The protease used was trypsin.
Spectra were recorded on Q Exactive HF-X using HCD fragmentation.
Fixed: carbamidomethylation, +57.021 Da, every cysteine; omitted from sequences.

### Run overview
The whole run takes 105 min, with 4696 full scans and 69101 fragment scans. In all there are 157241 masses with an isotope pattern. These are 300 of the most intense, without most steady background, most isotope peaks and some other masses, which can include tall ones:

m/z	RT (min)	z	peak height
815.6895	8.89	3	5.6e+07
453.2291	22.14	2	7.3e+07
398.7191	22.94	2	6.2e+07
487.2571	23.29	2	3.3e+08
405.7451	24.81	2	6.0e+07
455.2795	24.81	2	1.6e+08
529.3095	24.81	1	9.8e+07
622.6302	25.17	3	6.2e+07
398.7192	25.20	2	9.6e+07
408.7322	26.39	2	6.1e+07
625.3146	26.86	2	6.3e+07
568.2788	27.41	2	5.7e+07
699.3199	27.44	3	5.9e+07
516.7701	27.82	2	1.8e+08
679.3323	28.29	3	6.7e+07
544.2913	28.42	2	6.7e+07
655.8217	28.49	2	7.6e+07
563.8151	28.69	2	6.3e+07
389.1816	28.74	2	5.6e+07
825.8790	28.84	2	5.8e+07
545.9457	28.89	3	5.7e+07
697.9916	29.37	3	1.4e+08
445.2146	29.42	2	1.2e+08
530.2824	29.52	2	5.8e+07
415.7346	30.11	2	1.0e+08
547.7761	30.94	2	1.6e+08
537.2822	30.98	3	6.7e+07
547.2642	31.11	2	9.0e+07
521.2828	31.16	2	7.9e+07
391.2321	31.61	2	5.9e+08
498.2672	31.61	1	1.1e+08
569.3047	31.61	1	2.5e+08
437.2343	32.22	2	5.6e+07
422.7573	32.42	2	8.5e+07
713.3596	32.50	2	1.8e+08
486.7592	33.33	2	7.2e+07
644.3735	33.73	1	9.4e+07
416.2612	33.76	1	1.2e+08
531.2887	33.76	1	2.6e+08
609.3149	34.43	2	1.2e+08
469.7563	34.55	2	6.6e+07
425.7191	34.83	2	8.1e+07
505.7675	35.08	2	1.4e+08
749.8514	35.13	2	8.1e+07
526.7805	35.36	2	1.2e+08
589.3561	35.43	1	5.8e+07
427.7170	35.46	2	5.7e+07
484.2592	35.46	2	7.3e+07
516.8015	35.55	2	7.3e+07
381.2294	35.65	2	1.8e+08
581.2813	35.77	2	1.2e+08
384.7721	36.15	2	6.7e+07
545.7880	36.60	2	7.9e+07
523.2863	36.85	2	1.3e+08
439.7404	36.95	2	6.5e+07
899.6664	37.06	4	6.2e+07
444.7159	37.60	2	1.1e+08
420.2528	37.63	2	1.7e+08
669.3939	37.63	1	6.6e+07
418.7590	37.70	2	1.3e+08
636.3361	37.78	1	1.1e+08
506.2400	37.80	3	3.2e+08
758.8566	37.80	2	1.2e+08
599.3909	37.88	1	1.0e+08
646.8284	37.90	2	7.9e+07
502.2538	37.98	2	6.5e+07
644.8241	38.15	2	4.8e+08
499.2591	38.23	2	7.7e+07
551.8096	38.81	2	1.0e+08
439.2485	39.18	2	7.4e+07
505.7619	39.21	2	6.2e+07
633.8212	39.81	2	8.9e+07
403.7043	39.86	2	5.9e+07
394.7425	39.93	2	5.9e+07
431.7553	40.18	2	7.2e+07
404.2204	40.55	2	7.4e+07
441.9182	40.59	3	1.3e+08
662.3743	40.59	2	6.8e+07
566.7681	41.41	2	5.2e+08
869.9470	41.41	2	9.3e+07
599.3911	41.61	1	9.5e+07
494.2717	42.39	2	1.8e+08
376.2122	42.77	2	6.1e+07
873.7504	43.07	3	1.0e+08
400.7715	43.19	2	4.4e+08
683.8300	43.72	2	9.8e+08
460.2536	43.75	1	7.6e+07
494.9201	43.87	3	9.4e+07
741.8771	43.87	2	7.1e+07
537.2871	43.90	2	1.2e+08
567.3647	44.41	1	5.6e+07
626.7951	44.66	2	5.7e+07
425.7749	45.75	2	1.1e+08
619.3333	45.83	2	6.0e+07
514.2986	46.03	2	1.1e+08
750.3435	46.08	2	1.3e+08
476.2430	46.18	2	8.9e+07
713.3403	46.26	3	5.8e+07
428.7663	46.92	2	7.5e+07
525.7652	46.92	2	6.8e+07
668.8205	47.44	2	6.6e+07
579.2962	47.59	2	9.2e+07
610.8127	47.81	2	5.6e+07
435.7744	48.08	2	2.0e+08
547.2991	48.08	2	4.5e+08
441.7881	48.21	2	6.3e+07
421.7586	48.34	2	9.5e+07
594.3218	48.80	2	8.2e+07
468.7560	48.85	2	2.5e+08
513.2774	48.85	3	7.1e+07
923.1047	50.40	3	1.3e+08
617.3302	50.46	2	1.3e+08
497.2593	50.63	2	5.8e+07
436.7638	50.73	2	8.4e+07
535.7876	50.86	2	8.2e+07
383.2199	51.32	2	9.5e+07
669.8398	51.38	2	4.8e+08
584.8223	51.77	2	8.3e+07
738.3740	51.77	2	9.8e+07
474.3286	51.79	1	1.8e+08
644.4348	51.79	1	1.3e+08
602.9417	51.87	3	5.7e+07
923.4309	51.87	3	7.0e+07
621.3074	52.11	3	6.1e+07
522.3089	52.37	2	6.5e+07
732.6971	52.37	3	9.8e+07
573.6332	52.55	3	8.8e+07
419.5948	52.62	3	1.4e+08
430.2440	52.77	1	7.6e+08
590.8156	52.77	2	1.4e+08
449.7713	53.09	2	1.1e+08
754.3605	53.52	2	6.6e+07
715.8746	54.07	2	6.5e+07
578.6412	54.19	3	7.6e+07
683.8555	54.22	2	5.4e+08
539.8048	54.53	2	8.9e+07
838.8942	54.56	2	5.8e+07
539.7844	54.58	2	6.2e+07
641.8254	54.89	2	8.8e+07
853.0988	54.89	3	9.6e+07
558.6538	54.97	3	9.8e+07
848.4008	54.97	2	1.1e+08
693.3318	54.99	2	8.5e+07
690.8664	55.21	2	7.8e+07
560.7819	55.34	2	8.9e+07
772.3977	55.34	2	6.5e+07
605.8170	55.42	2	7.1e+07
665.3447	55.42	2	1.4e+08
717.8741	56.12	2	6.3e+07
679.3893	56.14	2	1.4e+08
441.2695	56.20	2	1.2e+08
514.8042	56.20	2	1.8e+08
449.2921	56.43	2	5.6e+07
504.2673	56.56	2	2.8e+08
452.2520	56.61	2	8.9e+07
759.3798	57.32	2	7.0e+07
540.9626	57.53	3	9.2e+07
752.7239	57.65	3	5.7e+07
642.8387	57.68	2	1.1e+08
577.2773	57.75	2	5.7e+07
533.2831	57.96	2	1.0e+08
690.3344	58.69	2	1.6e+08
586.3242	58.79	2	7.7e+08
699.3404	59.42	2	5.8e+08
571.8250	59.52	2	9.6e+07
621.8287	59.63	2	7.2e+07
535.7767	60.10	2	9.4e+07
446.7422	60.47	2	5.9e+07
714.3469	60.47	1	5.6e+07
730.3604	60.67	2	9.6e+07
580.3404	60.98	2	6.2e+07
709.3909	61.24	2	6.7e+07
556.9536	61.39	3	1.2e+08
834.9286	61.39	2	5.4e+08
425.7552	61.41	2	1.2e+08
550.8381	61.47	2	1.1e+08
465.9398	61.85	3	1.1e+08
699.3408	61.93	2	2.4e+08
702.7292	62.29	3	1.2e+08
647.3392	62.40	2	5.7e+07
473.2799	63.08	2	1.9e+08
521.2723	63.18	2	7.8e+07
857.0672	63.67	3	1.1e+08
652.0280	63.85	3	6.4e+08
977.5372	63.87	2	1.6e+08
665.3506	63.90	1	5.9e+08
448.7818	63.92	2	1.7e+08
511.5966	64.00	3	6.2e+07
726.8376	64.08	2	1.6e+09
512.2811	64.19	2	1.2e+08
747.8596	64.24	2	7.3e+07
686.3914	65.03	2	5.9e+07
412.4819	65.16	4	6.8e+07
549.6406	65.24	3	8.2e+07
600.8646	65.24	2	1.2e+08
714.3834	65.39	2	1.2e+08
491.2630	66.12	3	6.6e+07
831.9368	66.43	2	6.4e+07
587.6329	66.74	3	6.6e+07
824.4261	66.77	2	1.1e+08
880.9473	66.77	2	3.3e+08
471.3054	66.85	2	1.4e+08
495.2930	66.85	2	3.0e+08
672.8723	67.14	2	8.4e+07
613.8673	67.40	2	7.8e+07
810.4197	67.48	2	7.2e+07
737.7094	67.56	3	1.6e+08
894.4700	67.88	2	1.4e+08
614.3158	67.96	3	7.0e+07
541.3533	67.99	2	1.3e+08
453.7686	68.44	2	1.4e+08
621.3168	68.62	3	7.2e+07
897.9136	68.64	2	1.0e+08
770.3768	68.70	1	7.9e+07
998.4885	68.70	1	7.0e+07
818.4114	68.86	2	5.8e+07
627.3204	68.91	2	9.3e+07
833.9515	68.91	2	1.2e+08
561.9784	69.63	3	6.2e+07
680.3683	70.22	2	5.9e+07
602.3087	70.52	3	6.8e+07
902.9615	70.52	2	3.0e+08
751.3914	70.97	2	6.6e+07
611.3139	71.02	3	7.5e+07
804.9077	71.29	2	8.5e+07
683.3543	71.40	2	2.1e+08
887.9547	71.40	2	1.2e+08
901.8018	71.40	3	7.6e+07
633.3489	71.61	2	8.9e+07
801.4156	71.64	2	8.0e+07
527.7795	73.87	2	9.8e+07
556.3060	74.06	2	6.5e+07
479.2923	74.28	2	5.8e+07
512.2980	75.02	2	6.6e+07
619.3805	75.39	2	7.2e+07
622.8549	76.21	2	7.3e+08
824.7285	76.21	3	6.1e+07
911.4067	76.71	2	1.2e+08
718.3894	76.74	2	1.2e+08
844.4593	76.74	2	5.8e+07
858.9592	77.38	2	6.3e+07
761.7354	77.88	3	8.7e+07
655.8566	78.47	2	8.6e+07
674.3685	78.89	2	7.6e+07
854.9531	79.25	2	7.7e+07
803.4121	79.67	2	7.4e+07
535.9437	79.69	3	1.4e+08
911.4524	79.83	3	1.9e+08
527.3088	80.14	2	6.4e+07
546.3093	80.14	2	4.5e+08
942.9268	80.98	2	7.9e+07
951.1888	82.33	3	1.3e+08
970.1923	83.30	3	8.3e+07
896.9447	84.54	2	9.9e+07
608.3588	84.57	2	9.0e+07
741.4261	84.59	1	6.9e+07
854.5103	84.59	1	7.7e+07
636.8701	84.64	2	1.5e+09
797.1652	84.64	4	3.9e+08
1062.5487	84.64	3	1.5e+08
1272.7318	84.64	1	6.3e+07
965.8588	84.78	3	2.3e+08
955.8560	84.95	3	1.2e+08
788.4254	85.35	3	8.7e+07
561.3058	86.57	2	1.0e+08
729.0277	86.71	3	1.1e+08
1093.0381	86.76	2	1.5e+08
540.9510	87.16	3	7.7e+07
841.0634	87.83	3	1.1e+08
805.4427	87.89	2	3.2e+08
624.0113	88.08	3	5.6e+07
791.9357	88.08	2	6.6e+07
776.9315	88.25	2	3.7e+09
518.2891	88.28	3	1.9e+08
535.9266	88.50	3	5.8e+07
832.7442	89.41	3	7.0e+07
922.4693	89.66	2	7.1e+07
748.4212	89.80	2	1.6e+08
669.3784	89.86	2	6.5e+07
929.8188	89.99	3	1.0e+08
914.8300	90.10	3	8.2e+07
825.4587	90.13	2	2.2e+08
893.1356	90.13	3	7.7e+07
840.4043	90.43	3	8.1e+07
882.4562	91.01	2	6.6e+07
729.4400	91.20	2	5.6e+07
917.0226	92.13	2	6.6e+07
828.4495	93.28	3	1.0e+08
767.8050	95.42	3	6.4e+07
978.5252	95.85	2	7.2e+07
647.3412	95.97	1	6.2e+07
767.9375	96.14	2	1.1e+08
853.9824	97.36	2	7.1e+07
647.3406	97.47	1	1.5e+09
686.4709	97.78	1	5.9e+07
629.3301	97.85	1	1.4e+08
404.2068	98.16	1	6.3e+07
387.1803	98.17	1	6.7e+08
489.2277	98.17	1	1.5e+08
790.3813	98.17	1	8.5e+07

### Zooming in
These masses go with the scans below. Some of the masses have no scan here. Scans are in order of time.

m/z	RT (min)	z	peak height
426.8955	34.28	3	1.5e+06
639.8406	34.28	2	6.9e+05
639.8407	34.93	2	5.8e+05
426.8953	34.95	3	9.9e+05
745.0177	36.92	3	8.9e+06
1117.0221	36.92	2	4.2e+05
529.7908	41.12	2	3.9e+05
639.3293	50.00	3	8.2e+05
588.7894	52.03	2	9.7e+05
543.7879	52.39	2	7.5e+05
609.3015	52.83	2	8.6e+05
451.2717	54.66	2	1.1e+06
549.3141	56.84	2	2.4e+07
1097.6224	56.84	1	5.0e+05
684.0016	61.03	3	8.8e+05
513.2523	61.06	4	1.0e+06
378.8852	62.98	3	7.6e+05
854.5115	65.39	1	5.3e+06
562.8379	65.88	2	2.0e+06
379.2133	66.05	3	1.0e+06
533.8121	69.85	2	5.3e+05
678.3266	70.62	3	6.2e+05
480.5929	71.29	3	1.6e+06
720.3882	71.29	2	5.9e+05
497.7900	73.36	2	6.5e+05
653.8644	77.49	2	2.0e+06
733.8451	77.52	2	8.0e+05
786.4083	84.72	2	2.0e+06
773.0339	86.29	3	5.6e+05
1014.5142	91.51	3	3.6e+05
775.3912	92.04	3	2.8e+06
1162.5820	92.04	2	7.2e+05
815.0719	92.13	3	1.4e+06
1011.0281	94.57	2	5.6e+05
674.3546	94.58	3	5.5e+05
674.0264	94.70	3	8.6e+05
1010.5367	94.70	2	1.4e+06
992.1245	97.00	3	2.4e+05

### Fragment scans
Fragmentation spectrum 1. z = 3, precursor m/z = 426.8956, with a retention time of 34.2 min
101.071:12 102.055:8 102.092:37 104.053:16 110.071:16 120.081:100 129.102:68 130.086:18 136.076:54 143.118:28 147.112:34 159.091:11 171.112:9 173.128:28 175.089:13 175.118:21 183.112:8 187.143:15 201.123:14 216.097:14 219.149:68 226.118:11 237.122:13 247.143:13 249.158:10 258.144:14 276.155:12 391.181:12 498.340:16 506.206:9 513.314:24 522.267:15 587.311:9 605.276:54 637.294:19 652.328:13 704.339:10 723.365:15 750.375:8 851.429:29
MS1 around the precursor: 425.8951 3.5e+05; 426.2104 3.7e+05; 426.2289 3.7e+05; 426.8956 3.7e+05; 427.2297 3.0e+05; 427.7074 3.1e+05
Peptide: LNTVTLDSCKK
Chance of being right: 0.90
Peak assignments:
ion	m/z
y1-H2O	129.102
y1-NH3	130.086
y1	147.112
y4	522.267
y5	637.294
y6	750.375
y7	851.429

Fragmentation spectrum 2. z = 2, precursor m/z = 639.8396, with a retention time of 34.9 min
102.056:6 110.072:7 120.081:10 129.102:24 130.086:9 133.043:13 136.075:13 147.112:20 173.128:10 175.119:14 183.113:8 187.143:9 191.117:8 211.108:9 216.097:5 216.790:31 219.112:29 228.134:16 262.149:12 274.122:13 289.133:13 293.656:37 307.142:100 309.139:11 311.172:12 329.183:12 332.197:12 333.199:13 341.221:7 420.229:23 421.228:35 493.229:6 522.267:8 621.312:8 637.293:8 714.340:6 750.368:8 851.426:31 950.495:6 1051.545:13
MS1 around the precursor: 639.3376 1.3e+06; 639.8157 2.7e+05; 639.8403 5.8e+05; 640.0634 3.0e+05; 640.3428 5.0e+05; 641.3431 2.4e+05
The same neutral mass as scan 1, at another charge. Shared peaks include scan 1's y1, y4, y5, y6 and y7.
Peptide: LNTVTLDSCKK
Chance of being right: 0.95
Peak assignments:
ion	m/z
y1-H2O	129.102
y1-NH3	130.086
C(cam) immonium	133.043
y1	147.112
b2-NH3	211.108
b2	228.134
b3-H2O	311.172
b3	329.183
y4	522.267
y5	637.293
y6	750.368
y7	851.426
y8	950.495
y9	1051.545

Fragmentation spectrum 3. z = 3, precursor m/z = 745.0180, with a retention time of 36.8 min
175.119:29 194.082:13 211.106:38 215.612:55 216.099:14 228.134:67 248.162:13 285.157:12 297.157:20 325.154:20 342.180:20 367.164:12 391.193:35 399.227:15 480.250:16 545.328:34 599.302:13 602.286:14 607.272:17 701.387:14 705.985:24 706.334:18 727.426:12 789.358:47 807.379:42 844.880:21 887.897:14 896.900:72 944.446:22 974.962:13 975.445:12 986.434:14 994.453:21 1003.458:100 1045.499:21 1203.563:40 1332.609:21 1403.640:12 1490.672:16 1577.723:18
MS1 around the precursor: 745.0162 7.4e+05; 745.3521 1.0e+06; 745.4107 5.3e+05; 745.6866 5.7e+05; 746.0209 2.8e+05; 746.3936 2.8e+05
Peptide: VQGGVSQSSAEGTTHSLTDSER
Chance of being right: 0.99
Peak assignments:
ion	m/z
y1	175.119
b2-NH3	211.106
internal-SQ	216.099
b2	228.134
b3	285.157
b4-NH3	325.154
b4	342.180
y3	391.193
y11²⁺	602.286
y5	607.272
y15²⁺	789.358
y7	807.379
y16-NH3²⁺	844.880
y17-H2O²⁺	887.897
y17²⁺	896.900
y8	944.446
y19²⁺	974.962
y20-H2O²⁺	994.453
y20²⁺	1003.458
y9	1045.499
y11	1203.563
y12	1332.609
y13	1403.640
y14	1490.672
y15	1577.723

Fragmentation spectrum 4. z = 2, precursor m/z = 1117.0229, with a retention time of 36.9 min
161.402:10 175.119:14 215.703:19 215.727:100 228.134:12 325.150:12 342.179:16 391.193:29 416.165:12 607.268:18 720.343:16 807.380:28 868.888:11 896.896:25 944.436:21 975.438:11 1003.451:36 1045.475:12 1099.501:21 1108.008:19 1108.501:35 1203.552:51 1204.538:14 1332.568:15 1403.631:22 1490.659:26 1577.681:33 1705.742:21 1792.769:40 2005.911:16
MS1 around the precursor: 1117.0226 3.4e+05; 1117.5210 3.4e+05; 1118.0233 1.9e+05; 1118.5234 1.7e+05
Same neutral mass as scan 3, in a different charge state and at about the same time. The peaks in common include scan 3's y5, y7, y8, y11, y13, y14, y17²⁺ and y20²⁺.
Peptide: VQGGVSQSSAEGTTHSLTDSER
Chance of being right: 0.99
Peak assignments:
ion	m/z
y1	175.119
b2	228.134
b4-NH3	325.150
b4	342.179
y3	391.193
y5	607.268
y6	720.343
y7	807.380
y17²⁺	896.896
y8	944.436
y20²⁺	1003.451
y9	1045.475
p-H2O²⁺	1108.008
p-NH3²⁺	1108.501
y11	1203.552
y12	1332.568
y13	1403.631
y14	1490.659
y15	1577.681
y16	1705.742
y17	1792.769
y20	2005.911

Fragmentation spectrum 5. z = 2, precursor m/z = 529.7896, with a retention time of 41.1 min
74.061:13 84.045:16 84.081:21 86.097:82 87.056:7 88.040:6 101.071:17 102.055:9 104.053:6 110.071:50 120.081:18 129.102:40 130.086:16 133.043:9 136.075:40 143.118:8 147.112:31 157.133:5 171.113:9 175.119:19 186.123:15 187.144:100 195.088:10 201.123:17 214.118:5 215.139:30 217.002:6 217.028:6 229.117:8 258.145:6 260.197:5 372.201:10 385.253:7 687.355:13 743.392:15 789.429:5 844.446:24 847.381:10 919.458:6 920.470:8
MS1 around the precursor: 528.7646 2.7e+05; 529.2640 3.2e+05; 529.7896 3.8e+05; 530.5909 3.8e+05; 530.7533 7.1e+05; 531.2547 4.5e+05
Peptide: TITPEELQK
Chance of being right: 0.90
Peak assignments:
ion	m/z
a1	74.061
E-H2O immonium	84.045
K-NH3 immonium	84.081
L/I immonium	86.097
Q immonium	101.071
E immonium	102.055
y1-H2O	129.102
y1-NH3	130.086
y1	147.112
a2	187.144
b2	215.139
y2-NH3	258.145
y6²⁺	372.201
y6	743.392
y7	844.446

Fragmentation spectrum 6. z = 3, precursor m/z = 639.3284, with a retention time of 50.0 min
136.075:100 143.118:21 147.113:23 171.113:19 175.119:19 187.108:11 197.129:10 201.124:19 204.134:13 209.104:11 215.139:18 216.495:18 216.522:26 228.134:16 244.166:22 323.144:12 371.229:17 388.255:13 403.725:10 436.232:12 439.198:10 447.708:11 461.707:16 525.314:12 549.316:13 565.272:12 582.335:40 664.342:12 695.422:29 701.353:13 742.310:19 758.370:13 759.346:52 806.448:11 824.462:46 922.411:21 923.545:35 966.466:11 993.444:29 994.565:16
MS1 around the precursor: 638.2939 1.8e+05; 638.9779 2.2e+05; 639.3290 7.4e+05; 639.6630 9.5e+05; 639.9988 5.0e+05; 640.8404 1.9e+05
Peptide: KIENCNYAVELGHQLK
Chance of being right: 0.99
Peak assignments:
ion	m/z
Y immonium	136.075
internal-AV-CO	143.118
y1	147.113
internal-AV	171.113
internal-GHQ	323.144
b3	371.229
y3	388.255
y7-H2O²⁺	403.725
internal-LGHQ	436.232
b7²⁺	461.707
y4	525.314
y5	582.335
y6	695.422
b6	759.346
y7-H2O	806.448
y7	824.462
b7	922.411
b8	993.444
y9	994.565

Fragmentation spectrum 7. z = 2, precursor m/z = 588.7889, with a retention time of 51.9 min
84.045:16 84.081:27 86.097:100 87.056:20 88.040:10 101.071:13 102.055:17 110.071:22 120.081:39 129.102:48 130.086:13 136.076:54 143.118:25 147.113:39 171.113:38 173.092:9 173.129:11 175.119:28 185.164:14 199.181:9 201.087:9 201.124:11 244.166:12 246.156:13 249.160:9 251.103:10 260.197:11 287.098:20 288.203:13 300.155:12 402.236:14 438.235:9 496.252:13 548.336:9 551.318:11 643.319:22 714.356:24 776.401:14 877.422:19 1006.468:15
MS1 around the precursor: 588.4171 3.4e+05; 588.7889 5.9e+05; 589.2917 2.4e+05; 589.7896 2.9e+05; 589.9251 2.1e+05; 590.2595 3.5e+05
Peptide: VAEYAFSYAR
Chance of being right: 0.99
Peak assignments:
ion	m/z
E-H2O immonium	84.045
E immonium	102.055
F immonium	120.081
Y immonium	136.076
a2	143.118
b2	171.113
y1	175.119
y2	246.156
b3	300.155
y4	496.252
y5	643.319
y6	714.356
y7	877.422
y8	1006.468

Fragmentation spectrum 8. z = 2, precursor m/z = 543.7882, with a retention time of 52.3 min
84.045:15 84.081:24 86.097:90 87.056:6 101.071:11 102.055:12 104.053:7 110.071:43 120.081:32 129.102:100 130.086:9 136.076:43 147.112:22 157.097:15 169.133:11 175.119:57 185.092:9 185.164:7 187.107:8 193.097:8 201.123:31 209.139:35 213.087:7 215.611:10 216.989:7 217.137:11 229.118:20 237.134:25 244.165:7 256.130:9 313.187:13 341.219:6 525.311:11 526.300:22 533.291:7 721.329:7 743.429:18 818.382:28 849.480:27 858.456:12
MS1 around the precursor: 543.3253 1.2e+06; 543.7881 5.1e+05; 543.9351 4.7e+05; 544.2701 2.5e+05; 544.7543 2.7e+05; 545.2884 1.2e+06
Peptide: VEDPLSEAVK
Chance of being right: 0.90
Peak assignments:
ion	m/z
E-H2O immonium	84.045
K-NH3 immonium	84.081
L/I immonium	86.097
E immonium	102.055
y1-H2O	129.102
y1-NH3	130.086
y1	147.112
a2	201.123
b2	229.118
y5	533.291
y7	743.429
y8	858.456

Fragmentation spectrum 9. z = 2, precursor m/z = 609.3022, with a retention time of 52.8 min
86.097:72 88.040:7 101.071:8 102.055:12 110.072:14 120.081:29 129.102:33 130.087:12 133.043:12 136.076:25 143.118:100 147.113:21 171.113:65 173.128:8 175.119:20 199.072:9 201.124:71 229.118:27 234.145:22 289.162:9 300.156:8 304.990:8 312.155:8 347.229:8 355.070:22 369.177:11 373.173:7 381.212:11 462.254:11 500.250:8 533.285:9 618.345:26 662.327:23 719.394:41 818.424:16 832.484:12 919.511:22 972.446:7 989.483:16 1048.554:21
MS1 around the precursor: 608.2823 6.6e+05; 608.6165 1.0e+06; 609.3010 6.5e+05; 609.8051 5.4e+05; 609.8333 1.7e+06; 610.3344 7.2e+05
Peptide: DLGNGVEMINR
Chance of being right: 0.99
Peak assignments:
ion	m/z
L/I immonium	86.097
a1	88.040
E immonium	102.055
y1	175.119
a2	201.124
b2	229.118
y2	289.162
y4	533.285
y5	662.327
y7	818.424
y9-NH3	972.446
y9	989.483

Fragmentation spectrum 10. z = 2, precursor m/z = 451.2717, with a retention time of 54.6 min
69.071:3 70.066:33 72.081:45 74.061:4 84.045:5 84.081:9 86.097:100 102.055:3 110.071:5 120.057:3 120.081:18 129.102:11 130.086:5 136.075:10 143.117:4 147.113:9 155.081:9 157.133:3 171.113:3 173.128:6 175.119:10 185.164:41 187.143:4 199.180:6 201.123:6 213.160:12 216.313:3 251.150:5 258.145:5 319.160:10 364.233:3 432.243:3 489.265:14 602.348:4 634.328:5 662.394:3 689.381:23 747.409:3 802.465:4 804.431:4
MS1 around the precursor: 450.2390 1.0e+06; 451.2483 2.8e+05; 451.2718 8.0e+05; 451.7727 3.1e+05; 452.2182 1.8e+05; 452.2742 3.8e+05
Peptide: VLSIGIGDK
Chance of being right: 0.99
Peak assignments:
ion	m/z
V immonium	72.081
K-NH3 immonium	84.081
L/I immonium	86.097
y1-H2O	129.102
y1-NH3	130.086
internal-IG-CO	143.117
y1	147.113
internal-IG	171.113
internal-LS-CO	173.128
a2	185.164
internal-LS	201.123
b2	213.160
internal-SIG	258.145
y3	319.160
y4	432.243
y5	489.265
y6	602.348
y7	689.381
y8	802.465

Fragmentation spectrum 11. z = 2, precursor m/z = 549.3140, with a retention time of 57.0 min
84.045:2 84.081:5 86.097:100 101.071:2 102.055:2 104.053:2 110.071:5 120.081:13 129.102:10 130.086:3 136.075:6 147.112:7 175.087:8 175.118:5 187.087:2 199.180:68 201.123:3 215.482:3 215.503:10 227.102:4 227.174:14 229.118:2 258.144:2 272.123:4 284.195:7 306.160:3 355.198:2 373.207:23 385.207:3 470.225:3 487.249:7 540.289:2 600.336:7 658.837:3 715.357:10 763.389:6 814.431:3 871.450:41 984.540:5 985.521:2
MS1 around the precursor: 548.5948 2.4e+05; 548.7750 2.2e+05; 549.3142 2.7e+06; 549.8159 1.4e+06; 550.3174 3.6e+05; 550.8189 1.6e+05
Peptide: IIGVDINPEK
Chance of being right: 0.99
Peak assignments:
ion	m/z
E-H2O immonium	84.045
K-NH3 immonium	84.081
L/I immonium	86.097
E immonium	102.055
y1-H2O	129.102
y1-NH3	130.086
y1	147.112
a2	199.180
internal-DI-CO	201.123
internal-PE	227.102
b2	227.174
internal-DI	229.118
y2-H2O	258.144
internal-GVD	272.123
b3	284.195
y3-H2O	355.198
y3	373.207
internal-IGVD	385.207
y4-NH3	470.225
y4	487.249
y5	600.336
y6	715.357
y7	814.431
y8	871.450
y9	984.540

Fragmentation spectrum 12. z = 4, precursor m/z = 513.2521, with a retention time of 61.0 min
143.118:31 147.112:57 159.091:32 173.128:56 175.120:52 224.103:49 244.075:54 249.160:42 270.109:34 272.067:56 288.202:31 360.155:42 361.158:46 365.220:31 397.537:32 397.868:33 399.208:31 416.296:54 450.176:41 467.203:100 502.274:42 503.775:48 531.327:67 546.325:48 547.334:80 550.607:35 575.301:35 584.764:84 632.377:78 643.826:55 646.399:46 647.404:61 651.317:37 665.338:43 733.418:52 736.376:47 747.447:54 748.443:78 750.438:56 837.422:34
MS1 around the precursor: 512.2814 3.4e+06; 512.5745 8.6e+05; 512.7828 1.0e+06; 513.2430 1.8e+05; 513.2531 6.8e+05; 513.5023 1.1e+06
Peptide: QCLTNFHGLDMTTDKLR
Chance of being right: 0.99
Peak assignments:
ion	m/z
y1	175.120
b2-NH3	272.067
y2	288.202
y3	416.296
y4	531.327
y10²⁺	575.301
b10-H2O²⁺	584.764
y5	632.377
y11²⁺	643.826
y6	733.418

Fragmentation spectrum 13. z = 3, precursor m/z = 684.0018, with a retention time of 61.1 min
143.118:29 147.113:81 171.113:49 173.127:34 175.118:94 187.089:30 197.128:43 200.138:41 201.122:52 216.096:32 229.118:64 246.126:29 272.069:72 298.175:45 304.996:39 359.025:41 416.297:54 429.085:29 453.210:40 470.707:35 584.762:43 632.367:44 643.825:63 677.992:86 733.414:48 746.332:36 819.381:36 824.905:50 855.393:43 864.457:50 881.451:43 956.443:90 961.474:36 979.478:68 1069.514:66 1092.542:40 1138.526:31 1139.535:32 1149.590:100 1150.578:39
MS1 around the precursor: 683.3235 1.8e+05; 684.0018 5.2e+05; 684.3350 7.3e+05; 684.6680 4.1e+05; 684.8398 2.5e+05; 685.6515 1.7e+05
Same neutral mass as scan 12, at another charge and at about the same time. Shared peaks include that scan's y1, y3, y5, y6 and y11²⁺.
Peptide: QCLTNFHGLDMTTDKLR
Chance of being right: 0.99
Peak assignments:
ion	m/z
internal-GL-CO	143.118
internal-GL	171.113
y1	175.118
y3-NH3²⁺	200.138
internal-LD-CO	201.122
internal-TN	216.096
internal-LD	229.118
b2-NH3	272.069
y3	416.297
b8-H2O²⁺	470.707
b10-H2O²⁺	584.762
y5	632.367
y11²⁺	643.825
p-H2O³⁺	677.992
y6	733.414
b6-H2O	746.332
y14²⁺	824.905
y7	864.457
y15²⁺	881.451
y16²⁺	961.474
y8	979.478
y10	1149.590

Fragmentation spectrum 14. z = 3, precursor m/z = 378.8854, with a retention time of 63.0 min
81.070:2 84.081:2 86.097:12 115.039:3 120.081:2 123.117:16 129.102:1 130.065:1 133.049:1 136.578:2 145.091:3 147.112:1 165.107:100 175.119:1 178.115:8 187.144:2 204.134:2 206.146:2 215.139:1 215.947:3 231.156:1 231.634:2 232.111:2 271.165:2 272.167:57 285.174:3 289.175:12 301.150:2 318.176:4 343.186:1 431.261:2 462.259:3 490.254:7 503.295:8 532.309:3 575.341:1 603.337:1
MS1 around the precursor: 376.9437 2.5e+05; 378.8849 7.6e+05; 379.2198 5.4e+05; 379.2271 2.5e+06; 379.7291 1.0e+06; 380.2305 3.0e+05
Peptide: RWFITINGK
Chance of being right: 0.90
Peak assignments:
ion	m/z
K-NH3 immonium	84.081
L/I immonium	86.097
F immonium	120.081
y1-H2O	129.102
y1	147.112
y2	204.134
y3-NH3	301.150
y3	318.176
b2	343.186
y4	431.261
a3	462.259
b3	490.254
y5	532.309
a4	575.341
b4	603.337

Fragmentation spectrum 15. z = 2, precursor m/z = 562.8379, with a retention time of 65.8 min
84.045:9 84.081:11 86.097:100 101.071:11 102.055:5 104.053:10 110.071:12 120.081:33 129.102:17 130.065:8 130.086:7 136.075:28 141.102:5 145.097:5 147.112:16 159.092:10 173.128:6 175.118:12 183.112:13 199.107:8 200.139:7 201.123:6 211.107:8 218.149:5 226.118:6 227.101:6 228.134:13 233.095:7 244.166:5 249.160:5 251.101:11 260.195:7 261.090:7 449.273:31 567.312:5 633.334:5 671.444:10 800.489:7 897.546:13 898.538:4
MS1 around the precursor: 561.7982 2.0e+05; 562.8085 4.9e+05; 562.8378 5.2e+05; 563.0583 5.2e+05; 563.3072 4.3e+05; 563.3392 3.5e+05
Peptide: LNPEGLAVLAK
Chance of being right: 0.99
Peak assignments:
ion	m/z
E-H2O immonium	84.045
K-NH3 immonium	84.081
L/I immonium	86.097
E immonium	102.055
y1-H2O	129.102
y1-NH3	130.086
y1	147.112
internal-PE-CO	199.107
a2	200.139
y2-NH3	201.123
b2-NH3	211.107
y2	218.149
internal-PE	227.101
b2	228.134
y9²⁺	449.273
internal-PEGLAV	567.312
y7	671.444
y8	800.489
y9	897.546

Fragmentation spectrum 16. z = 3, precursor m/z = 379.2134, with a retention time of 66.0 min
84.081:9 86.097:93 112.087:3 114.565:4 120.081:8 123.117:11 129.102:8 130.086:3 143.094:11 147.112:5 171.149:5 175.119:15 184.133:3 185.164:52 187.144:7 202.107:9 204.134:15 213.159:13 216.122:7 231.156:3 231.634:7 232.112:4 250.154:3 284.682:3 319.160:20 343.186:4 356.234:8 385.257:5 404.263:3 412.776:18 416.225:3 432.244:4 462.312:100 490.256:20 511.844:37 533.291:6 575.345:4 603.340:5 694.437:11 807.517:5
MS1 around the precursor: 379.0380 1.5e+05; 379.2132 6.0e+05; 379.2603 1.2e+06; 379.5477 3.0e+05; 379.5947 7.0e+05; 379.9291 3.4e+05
Against scan 14, the neutral mass is about 0.98 Da heavier. Shared peaks include scan 14's b2, b3, b4, y1 and y2. Shifted by that mass: that scan's y3 to 319.160, y4 to 432.244, y5 to 533.291.
Peptide: RWFITIN(deam)GK
Chance of being right: 0.99
Peak assignments:
ion	m/z
K-NH3 immonium	84.081
L/I immonium	86.097
R-NH3 immonium	112.087
F immonium	120.081
y1-H2O	129.102
y1-NH3	130.086
y1	147.112
y2	204.134
y3	319.160
b2	343.186
y4	432.244
b3	490.256
y5	533.291
a4	575.345
b4	603.340

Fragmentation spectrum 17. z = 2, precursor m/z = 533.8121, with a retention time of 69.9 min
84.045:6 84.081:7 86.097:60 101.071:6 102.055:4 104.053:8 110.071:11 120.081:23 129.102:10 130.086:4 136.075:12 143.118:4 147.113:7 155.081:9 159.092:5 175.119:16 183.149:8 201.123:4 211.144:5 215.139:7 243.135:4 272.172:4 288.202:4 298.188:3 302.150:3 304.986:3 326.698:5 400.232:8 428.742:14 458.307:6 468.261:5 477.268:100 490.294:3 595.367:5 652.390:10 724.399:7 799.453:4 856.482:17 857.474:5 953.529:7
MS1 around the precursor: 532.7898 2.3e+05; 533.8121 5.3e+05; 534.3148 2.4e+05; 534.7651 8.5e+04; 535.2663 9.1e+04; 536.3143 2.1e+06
Peptide: IPGFGHAVLR
Chance of being right: 0.99
Peak assignments:
ion	m/z
L/I immonium	86.097
H immonium	110.071
F immonium	120.081
internal-PG	155.081
y1	175.119
a2	183.149
b2	211.144
y2	288.202
y5²⁺	298.188
internal-PGF	302.150
y6²⁺	326.698
y7²⁺	400.232
y8²⁺	428.742
y4	458.307
y9²⁺	477.268
y5	595.367
y6	652.390
y7	799.453
y8	856.482
y9	953.529

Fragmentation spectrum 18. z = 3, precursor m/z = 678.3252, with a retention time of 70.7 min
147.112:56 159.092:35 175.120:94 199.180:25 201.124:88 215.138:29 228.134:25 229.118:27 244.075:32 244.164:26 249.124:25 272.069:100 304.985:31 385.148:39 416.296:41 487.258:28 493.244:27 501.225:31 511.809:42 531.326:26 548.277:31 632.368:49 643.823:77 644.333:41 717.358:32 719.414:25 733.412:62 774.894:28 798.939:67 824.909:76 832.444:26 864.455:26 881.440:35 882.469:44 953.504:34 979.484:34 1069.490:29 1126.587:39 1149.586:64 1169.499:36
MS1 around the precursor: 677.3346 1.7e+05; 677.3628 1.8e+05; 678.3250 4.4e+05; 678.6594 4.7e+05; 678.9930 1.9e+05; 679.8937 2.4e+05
Compared with scan 12, the neutral mass is about 17.03 Da lighter. Shared peaks include that scan's y1, y3, y4, y5, y6 and y11²⁺.
Peptide: (pyro)-QCLTNFHGLDMTTDKLR
Chance of being right: 0.99
Peak assignments:
ion	m/z
y1	175.120
internal-LD-CO	201.124
internal-LT	215.138
internal-LD	229.118
a2	244.075
b2	272.069
b3	385.148
y3	416.296
y4	531.326
y5	632.368
y11²⁺	643.823
y12²⁺	717.358
y6	733.412
y14²⁺	824.909
y7	864.455
y15²⁺	881.440
y8	979.484
y10	1149.586
b10	1169.499

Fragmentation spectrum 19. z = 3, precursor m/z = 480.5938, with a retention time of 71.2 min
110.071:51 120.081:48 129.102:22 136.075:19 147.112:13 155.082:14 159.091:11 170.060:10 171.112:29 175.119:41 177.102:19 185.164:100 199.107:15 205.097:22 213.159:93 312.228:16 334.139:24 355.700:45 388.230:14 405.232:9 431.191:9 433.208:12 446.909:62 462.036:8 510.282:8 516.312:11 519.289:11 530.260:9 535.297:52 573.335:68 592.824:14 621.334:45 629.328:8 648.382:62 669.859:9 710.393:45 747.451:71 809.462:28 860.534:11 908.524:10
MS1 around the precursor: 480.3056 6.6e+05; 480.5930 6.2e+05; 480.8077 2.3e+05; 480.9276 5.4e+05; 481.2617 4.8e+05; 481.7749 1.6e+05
Peptide: TPGFEVVHGLLDR
Chance of being right: 0.99
Peak assignments:
ion	m/z
H immonium	110.071
F immonium	120.081
internal-PG	155.082
a2	171.112
y1	175.119
internal-GF-CO	177.102
b2	199.107
internal-GF	205.097
internal-GFE	334.139
y6²⁺	355.700
y7²⁺	405.232
internal-PGFE	431.191
internal-GFEV	433.208
y12³⁺	446.909
y9-H2O²⁺	510.282
y4	516.312
y9²⁺	519.289
internal-PGFEV	530.260
y5	573.335
y10²⁺	592.824
y11²⁺	621.334
internal-PGFEVV	629.328
y12²⁺	669.859
y6	710.393
y7	809.462
y8	908.524

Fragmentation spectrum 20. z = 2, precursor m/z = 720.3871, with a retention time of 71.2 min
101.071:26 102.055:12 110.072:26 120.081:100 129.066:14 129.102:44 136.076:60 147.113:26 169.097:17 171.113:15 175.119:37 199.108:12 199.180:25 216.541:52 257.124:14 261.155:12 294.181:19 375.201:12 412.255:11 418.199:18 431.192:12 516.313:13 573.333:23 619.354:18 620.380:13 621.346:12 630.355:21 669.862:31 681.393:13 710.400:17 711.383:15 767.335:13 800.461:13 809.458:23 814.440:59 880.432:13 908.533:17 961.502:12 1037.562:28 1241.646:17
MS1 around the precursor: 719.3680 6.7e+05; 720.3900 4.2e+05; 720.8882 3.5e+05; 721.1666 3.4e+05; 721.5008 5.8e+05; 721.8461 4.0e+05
Same neutral mass as scan 19, in a different charge state and at about the same time. Recurring here: scan 19's y1, y4, y5, y6, y7, y8, y11²⁺ and y12²⁺.
Peptide: TPGFEVVHGLLDR
Chance of being right: 0.99
Peak assignments:
ion	m/z
E immonium	102.055
H immonium	110.072
F immonium	120.081
a2	171.113
y1	175.119
b2	199.108
internal-PGFE	431.192
y4	516.313
y5	573.333
y11²⁺	621.346
y12²⁺	669.862
y6	710.400
p-H2O²⁺	711.383
y7	809.458
y8	908.533
y9	1037.562
y11	1241.646

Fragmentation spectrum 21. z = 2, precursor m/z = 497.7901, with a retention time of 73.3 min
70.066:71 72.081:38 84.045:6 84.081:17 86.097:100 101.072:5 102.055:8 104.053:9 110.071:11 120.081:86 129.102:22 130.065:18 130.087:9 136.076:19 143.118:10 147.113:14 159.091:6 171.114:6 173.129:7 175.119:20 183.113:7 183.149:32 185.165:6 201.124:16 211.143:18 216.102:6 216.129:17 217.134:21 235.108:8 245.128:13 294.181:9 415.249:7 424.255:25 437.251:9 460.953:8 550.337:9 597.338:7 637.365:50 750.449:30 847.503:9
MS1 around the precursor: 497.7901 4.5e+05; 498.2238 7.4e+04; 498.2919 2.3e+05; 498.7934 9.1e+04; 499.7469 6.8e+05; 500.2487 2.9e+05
Peptide: FPLSLVYR
Chance of being right: 0.99
Peak assignments:
ion	m/z
P immonium	70.066
V immonium	72.081
L/I immonium	86.097
F immonium	120.081
Y immonium	136.076
internal-LS-CO	173.129
y1	175.119
internal-LS-H2O	183.113
internal-PL-CO	183.149
internal-LS	201.124
internal-PL	211.143
a2	217.134
b2	245.128
y7-H2O²⁺	415.249
y7²⁺	424.255
y3	437.251
y4	550.337
y5	637.365
y6	750.449
y7	847.503

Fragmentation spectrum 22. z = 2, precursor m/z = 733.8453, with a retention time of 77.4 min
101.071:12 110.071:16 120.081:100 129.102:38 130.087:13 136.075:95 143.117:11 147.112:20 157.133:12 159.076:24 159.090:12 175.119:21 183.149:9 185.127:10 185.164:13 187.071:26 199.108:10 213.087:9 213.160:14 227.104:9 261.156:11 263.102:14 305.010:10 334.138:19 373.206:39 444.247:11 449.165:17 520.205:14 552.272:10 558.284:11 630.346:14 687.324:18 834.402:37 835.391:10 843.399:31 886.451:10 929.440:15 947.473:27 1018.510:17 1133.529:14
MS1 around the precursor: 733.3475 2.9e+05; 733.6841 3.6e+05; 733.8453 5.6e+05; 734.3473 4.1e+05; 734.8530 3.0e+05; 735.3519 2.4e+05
Peptide: DAFDALFENAPEK
Chance of being right: 0.99
Peak assignments:
ion	m/z
F immonium	120.081
y1-H2O	129.102
y1-NH3	130.087
y1	147.112
internal-AL-CO	157.133
a2	159.076
internal-AL	185.127
b2	187.071
internal-PE-CO	199.108
internal-PE	227.104
internal-LF	261.156
internal-FD	263.102
b3	334.138
y3	373.206
y4	444.247
b4	449.165
b5	520.205
y5	558.284
y6	687.324
y7	834.402
y8	947.473
y9	1018.510
y10	1133.529

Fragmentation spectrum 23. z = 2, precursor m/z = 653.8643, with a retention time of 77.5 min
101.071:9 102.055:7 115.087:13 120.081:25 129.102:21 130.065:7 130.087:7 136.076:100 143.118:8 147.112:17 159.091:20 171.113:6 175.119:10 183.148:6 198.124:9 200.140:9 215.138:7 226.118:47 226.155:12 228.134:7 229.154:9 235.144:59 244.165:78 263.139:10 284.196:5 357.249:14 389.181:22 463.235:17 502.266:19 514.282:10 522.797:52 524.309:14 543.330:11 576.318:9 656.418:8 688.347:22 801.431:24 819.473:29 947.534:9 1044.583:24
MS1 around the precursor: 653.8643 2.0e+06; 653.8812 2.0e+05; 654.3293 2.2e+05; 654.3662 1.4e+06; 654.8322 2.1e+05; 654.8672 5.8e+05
Peptide: VYPQYIWLPK
Chance of being right: 0.99
Peak assignments:
ion	m/z
Q immonium	101.071
y1-H2O	129.102
y1-NH3	130.087
Y immonium	136.076
y1	147.112
W immonium	159.091
internal-PQ-CO	198.124
internal-PQ	226.118
y2-H2O	226.155
a2	235.144
y2	244.165
b2	263.139
y3	357.249
internal-YPQ	389.181
internal-YIW	463.235
internal-PQYI	502.266
y8-NH3²⁺	514.282
y8²⁺	522.797
y4	543.330
internal-YIWL	576.318
y5	656.418
internal-PQYIW	688.347
internal-PQYIWL	801.431
y6	819.473
y7	947.534
y8	1044.583

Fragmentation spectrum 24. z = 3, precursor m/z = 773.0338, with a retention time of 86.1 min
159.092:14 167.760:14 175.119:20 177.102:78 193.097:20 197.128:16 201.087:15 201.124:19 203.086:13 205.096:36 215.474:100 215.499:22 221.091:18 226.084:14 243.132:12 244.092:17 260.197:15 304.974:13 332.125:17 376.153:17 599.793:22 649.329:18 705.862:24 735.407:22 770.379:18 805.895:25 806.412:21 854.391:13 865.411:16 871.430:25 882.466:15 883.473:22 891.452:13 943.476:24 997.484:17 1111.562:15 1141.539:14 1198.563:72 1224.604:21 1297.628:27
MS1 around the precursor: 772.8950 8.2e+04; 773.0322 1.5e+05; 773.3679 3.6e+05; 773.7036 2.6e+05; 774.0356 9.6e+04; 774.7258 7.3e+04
Peptide: GFDQQMAEIVGSYME(me)KENVK
Chance of being right: 0.15
Next best: GFDQQMAEIVGSYMEKE(me)NVK (0.15)
The doubt is over which residue is modified.
Peak assignments (first sequence):
ion	m/z
a2	177.102
b2	205.096
internal-MAE	332.125
y10²⁺	599.793
y11²⁺	649.329
y12²⁺	705.862
y13²⁺	770.379
y14²⁺	805.895
y15²⁺	871.430
y7	891.452
y9	1141.539
y10	1198.563
y11	1297.628

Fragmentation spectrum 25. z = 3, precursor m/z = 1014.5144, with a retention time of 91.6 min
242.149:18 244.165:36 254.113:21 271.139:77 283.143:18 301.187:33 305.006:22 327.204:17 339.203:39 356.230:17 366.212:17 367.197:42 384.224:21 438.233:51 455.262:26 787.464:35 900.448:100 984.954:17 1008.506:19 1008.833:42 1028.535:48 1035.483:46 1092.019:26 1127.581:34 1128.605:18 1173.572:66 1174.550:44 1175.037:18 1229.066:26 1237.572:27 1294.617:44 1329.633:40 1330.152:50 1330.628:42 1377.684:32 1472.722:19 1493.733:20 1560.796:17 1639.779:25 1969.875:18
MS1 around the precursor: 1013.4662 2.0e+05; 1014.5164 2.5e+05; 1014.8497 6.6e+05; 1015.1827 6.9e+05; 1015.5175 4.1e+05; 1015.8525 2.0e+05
Peptide: QAAIALQYLTAEEFDSYVKPEEMLGPK
Chance of being right: 0.99
Peak assignments:
ion	m/z
internal-LQ	242.149
y2	244.165
b3-NH3	254.113
b3	271.139
y3	301.187
b4-H2O	366.212
b4-NH3	367.197
b4	384.224
b5-NH3	438.233
b5	455.262
y8	900.448
y17²⁺	984.954
p-H2O³⁺	1008.506
p-NH3³⁺	1008.833
y9	1028.535
y18²⁺	1035.483
y19²⁺	1092.019
b11-NH3	1127.581
y20²⁺	1173.572
y21-NH3²⁺	1229.066
y21²⁺	1237.572
y23²⁺	1329.633
y12	1377.684
y14	1639.779

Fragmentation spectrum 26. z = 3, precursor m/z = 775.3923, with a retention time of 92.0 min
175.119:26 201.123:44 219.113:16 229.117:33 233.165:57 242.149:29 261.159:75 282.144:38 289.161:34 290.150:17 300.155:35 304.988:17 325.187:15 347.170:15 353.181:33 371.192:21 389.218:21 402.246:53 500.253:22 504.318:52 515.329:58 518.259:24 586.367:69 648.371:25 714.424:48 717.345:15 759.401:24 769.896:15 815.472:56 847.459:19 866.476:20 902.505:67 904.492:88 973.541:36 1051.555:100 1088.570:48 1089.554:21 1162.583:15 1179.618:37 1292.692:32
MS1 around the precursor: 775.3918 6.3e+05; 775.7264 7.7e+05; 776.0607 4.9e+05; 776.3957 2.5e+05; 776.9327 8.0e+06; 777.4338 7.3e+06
Peptide: EVAAFAQFGSDLDASTQALLNR
Chance of being right: 0.99
Peak assignments:
ion	m/z
y1	175.119
a2	201.123
internal-AF	219.113
b2	229.117
internal-VAA	242.149
b3-H2O	282.144
y2	289.161
internal-AAF	290.150
b3	300.155
internal-FAQ	347.170
b4-H2O	353.181
b4	371.192
internal-VAAF	389.218
y3	402.246
b5-H2O	500.253
y4	515.329
b5	518.259
y5	586.367
y6	714.424
y7	815.472
y8	902.505
y9	973.541
y10	1088.570
p²⁺	1162.583

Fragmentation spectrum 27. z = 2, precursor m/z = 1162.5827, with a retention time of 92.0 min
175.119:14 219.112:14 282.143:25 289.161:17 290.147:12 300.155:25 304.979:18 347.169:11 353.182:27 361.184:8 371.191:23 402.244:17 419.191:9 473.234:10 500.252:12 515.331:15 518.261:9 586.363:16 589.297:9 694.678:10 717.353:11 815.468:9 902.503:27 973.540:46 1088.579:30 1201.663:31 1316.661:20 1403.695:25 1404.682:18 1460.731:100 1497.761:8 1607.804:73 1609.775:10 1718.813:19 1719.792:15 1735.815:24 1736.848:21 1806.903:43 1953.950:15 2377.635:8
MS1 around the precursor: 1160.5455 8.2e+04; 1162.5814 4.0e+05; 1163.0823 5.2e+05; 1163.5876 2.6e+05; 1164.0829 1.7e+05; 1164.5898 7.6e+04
The same neutral mass as scan 26, at another charge and at about the same time. Recurring here: scan 26's y2, y3, y4, y5, y7, y8, y9 and y10.
Peptide: EVAAFAQFGSDLDASTQALLNR
Chance of being right: 0.99
Peak assignments:
ion	m/z
y1	175.119
internal-AF	219.112
b3-H2O	282.143
y2	289.161
internal-AAF	290.147
b3	300.155
internal-FAQ	347.169
b4-H2O	353.182
internal-AAFA	361.184
b4	371.191
y3	402.244
b5-H2O	500.252
y4	515.331
b5	518.261
y5	586.363
b6	589.297
b7	717.353
y7	815.468
y8	902.503
y9	973.540
y10	1088.579
y11	1201.663
y12	1316.661
y13	1403.695
y14	1460.731
y15	1607.804
y16-NH3	1718.813
y17	1806.903
y18	1953.950

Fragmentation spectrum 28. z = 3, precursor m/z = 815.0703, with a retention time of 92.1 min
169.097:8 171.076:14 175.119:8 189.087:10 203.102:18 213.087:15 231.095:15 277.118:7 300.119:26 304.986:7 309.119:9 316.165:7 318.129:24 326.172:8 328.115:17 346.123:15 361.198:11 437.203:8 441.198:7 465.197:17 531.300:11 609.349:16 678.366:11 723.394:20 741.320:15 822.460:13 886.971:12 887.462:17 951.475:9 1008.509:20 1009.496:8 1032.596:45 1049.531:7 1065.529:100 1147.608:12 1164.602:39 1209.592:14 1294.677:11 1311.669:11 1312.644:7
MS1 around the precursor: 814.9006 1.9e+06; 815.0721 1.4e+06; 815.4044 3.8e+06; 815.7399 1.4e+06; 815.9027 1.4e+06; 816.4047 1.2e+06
Peptide: TEDPDLPAFYFDPLVNPISHR
Chance of being right: 0.99
Peak assignments:
ion	m/z
y1	175.119
a2	203.102
b2-H2O	213.087
b2	231.095
internal-PAF	316.165
a3	318.129
internal-PDL	326.172
b3-H2O	328.115
b3	346.123
internal-DPDL	441.198
y5	609.349
y6	723.394
internal-PAFYFD	741.320
y7	822.460
y15²⁺	886.971
y9	1032.596
y18²⁺	1049.531
y10	1147.608
y11	1294.677

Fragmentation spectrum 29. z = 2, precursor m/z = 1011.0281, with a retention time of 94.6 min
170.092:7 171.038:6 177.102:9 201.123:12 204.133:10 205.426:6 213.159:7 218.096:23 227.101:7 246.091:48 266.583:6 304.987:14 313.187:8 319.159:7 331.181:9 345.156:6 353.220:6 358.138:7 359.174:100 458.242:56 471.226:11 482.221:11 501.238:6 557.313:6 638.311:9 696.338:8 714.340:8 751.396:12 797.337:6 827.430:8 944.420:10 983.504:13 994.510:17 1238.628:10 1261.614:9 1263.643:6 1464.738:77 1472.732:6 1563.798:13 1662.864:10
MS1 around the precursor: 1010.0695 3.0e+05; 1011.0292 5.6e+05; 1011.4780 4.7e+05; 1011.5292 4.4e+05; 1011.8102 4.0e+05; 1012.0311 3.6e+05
Peptide: NMIVVPEMIGSVIGVYN(deam)GK
Chance of being right: 0.99
Peak assignments:
ion	m/z
y2	204.133
internal-IV	213.159
a2	218.096
internal-PE	227.101
b2	246.091
y3	319.159
a3	331.181
b3	359.174
b4	458.242
internal-PEMI	471.226
y4	482.221
b5	557.313
y6	638.311
y7	751.396
y10	994.510
y12	1238.628
y14	1464.738
y15	1563.798
y16	1662.864

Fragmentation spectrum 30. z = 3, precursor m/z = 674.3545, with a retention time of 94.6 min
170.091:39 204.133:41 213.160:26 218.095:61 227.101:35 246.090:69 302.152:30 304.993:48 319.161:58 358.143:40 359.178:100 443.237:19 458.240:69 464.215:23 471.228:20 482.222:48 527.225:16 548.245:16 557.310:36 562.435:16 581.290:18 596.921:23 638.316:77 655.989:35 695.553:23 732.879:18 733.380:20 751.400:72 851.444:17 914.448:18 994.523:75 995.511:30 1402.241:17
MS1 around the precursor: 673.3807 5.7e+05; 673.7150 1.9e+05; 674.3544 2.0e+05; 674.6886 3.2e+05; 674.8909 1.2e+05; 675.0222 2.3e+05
Same neutral mass as scan 29, at another charge and at about the same time. Shared peaks include scan 29's b4, b5, y2, y3, y4, y6, y7 and y10.
Peptide: NMIVVPEMIGSVIGVYN(deam)GK
Chance of being right: 0.99
Peak assignments:
ion	m/z
y2	204.133
internal-IV	213.160
a2	218.095
internal-PE	227.101
b2	246.090
internal-MIG	302.152
y3	319.161
internal-PEM	358.143
b3	359.178
b4	458.240
y4-H2O	464.215
internal-PEMI	471.228
y4	482.222
b5	557.310
y5	581.290
y6	638.316
y14²⁺	732.879
y14²⁺ isotope	733.380
y7	751.400
b8	914.448
y10	994.523

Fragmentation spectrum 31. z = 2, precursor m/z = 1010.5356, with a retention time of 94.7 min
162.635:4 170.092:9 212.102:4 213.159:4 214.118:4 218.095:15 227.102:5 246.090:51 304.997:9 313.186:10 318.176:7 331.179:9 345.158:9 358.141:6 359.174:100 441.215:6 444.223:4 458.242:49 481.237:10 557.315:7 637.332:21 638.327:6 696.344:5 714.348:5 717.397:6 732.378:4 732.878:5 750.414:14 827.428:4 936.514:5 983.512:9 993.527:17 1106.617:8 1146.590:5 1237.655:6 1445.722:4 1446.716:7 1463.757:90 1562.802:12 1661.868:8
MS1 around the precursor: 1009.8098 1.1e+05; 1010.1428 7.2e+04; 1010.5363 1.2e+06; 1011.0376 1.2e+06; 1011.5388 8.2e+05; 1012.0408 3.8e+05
Relative to scan 29, the neutral mass is about 0.98 Da lighter. Recurring here: that scan's b2, b3, b4 and b5. Shifted by that mass: that scan's y3 to 318.176, y4 to 481.237, y6 to 637.332, y7 to 750.414, y10 to 993.527.
Peptide: NMIVVPEMIGSVIGVYNGK
Chance of being right: 0.99
Peak assignments:
ion	m/z
internal-IV	213.159
a2	218.095
internal-PE	227.102
b2	246.090
y3	318.176
a3	331.179
internal-PEM	358.141
b3	359.174
b4-NH3	441.215
b4	458.242
y4	481.237
b5	557.315
y6	637.332
y14²⁺	732.378
y14²⁺ isotope	732.878
y7	750.414
y9	936.514
y10	993.527
y11	1106.617
y12	1237.655
y14-H2O	1445.722
y14-NH3	1446.716
y14	1463.757
y15	1562.802
y16	1661.868

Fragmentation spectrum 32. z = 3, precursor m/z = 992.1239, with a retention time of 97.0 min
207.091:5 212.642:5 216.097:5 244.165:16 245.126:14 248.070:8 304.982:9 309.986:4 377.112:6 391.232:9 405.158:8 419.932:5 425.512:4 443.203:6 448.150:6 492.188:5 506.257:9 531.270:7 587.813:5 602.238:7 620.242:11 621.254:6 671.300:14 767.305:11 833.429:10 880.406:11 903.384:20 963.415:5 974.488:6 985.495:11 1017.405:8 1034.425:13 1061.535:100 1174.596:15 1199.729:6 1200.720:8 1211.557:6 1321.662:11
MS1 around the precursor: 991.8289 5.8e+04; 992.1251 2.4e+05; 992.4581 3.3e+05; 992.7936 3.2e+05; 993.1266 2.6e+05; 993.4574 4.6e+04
Peptide: no confident match

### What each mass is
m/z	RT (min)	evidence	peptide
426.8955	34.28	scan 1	LNTVTLDSCKK
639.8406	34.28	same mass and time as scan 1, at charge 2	LNTVTLDSCKK
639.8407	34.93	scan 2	LNTVTLDSCKK
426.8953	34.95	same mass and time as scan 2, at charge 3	LNTVTLDSCKK
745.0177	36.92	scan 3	VQGGVSQSSAEGTTHSLTDSER
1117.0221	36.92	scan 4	VQGGVSQSSAEGTTHSLTDSER
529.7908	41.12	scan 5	TITPEELQK
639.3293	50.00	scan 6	KIENCNYAVELGHQLK
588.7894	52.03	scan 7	VAEYAFSYAR
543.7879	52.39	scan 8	VEDPLSEAVK
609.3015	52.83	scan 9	DLGNGVEMINR
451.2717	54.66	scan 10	VLSIGIGDK
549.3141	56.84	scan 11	IIGVDINPEK
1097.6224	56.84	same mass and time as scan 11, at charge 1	IIGVDINPEK
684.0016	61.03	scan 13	QCLTNFHGLDMTTDKLR
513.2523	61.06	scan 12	QCLTNFHGLDMTTDKLR
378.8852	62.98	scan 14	RWFITINGK
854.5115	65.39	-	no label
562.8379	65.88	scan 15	LNPEGLAVLAK
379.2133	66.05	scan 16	RWFITIN(deam)GK
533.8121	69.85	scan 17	IPGFGHAVLR
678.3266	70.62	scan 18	(pyro)-QCLTNFHGLDMTTDKLR
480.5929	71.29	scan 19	TPGFEVVHGLLDR
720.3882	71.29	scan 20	TPGFEVVHGLLDR
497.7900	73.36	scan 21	FPLSLVYR
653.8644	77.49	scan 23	VYPQYIWLPK
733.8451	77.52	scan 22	DAFDALFENAPEK
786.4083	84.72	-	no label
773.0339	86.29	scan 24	GFDQQMAEIVGSYME(me)KENVK (only a guess)
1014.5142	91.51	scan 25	QAAIALQYLTAEEFDSYVKPEEMLGPK
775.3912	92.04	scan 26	EVAAFAQFGSDLDASTQALLNR
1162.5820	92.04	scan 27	EVAAFAQFGSDLDASTQALLNR
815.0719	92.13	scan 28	TEDPDLPAFYFDPLVNPISHR
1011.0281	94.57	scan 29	NMIVVPEMIGSVIGVYN(deam)GK
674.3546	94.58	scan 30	NMIVVPEMIGSVIGVYN(deam)GK
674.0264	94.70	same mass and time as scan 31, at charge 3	NMIVVPEMIGSVIGVYNGK
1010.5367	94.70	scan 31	NMIVVPEMIGSVIGVYNGK
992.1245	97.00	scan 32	no label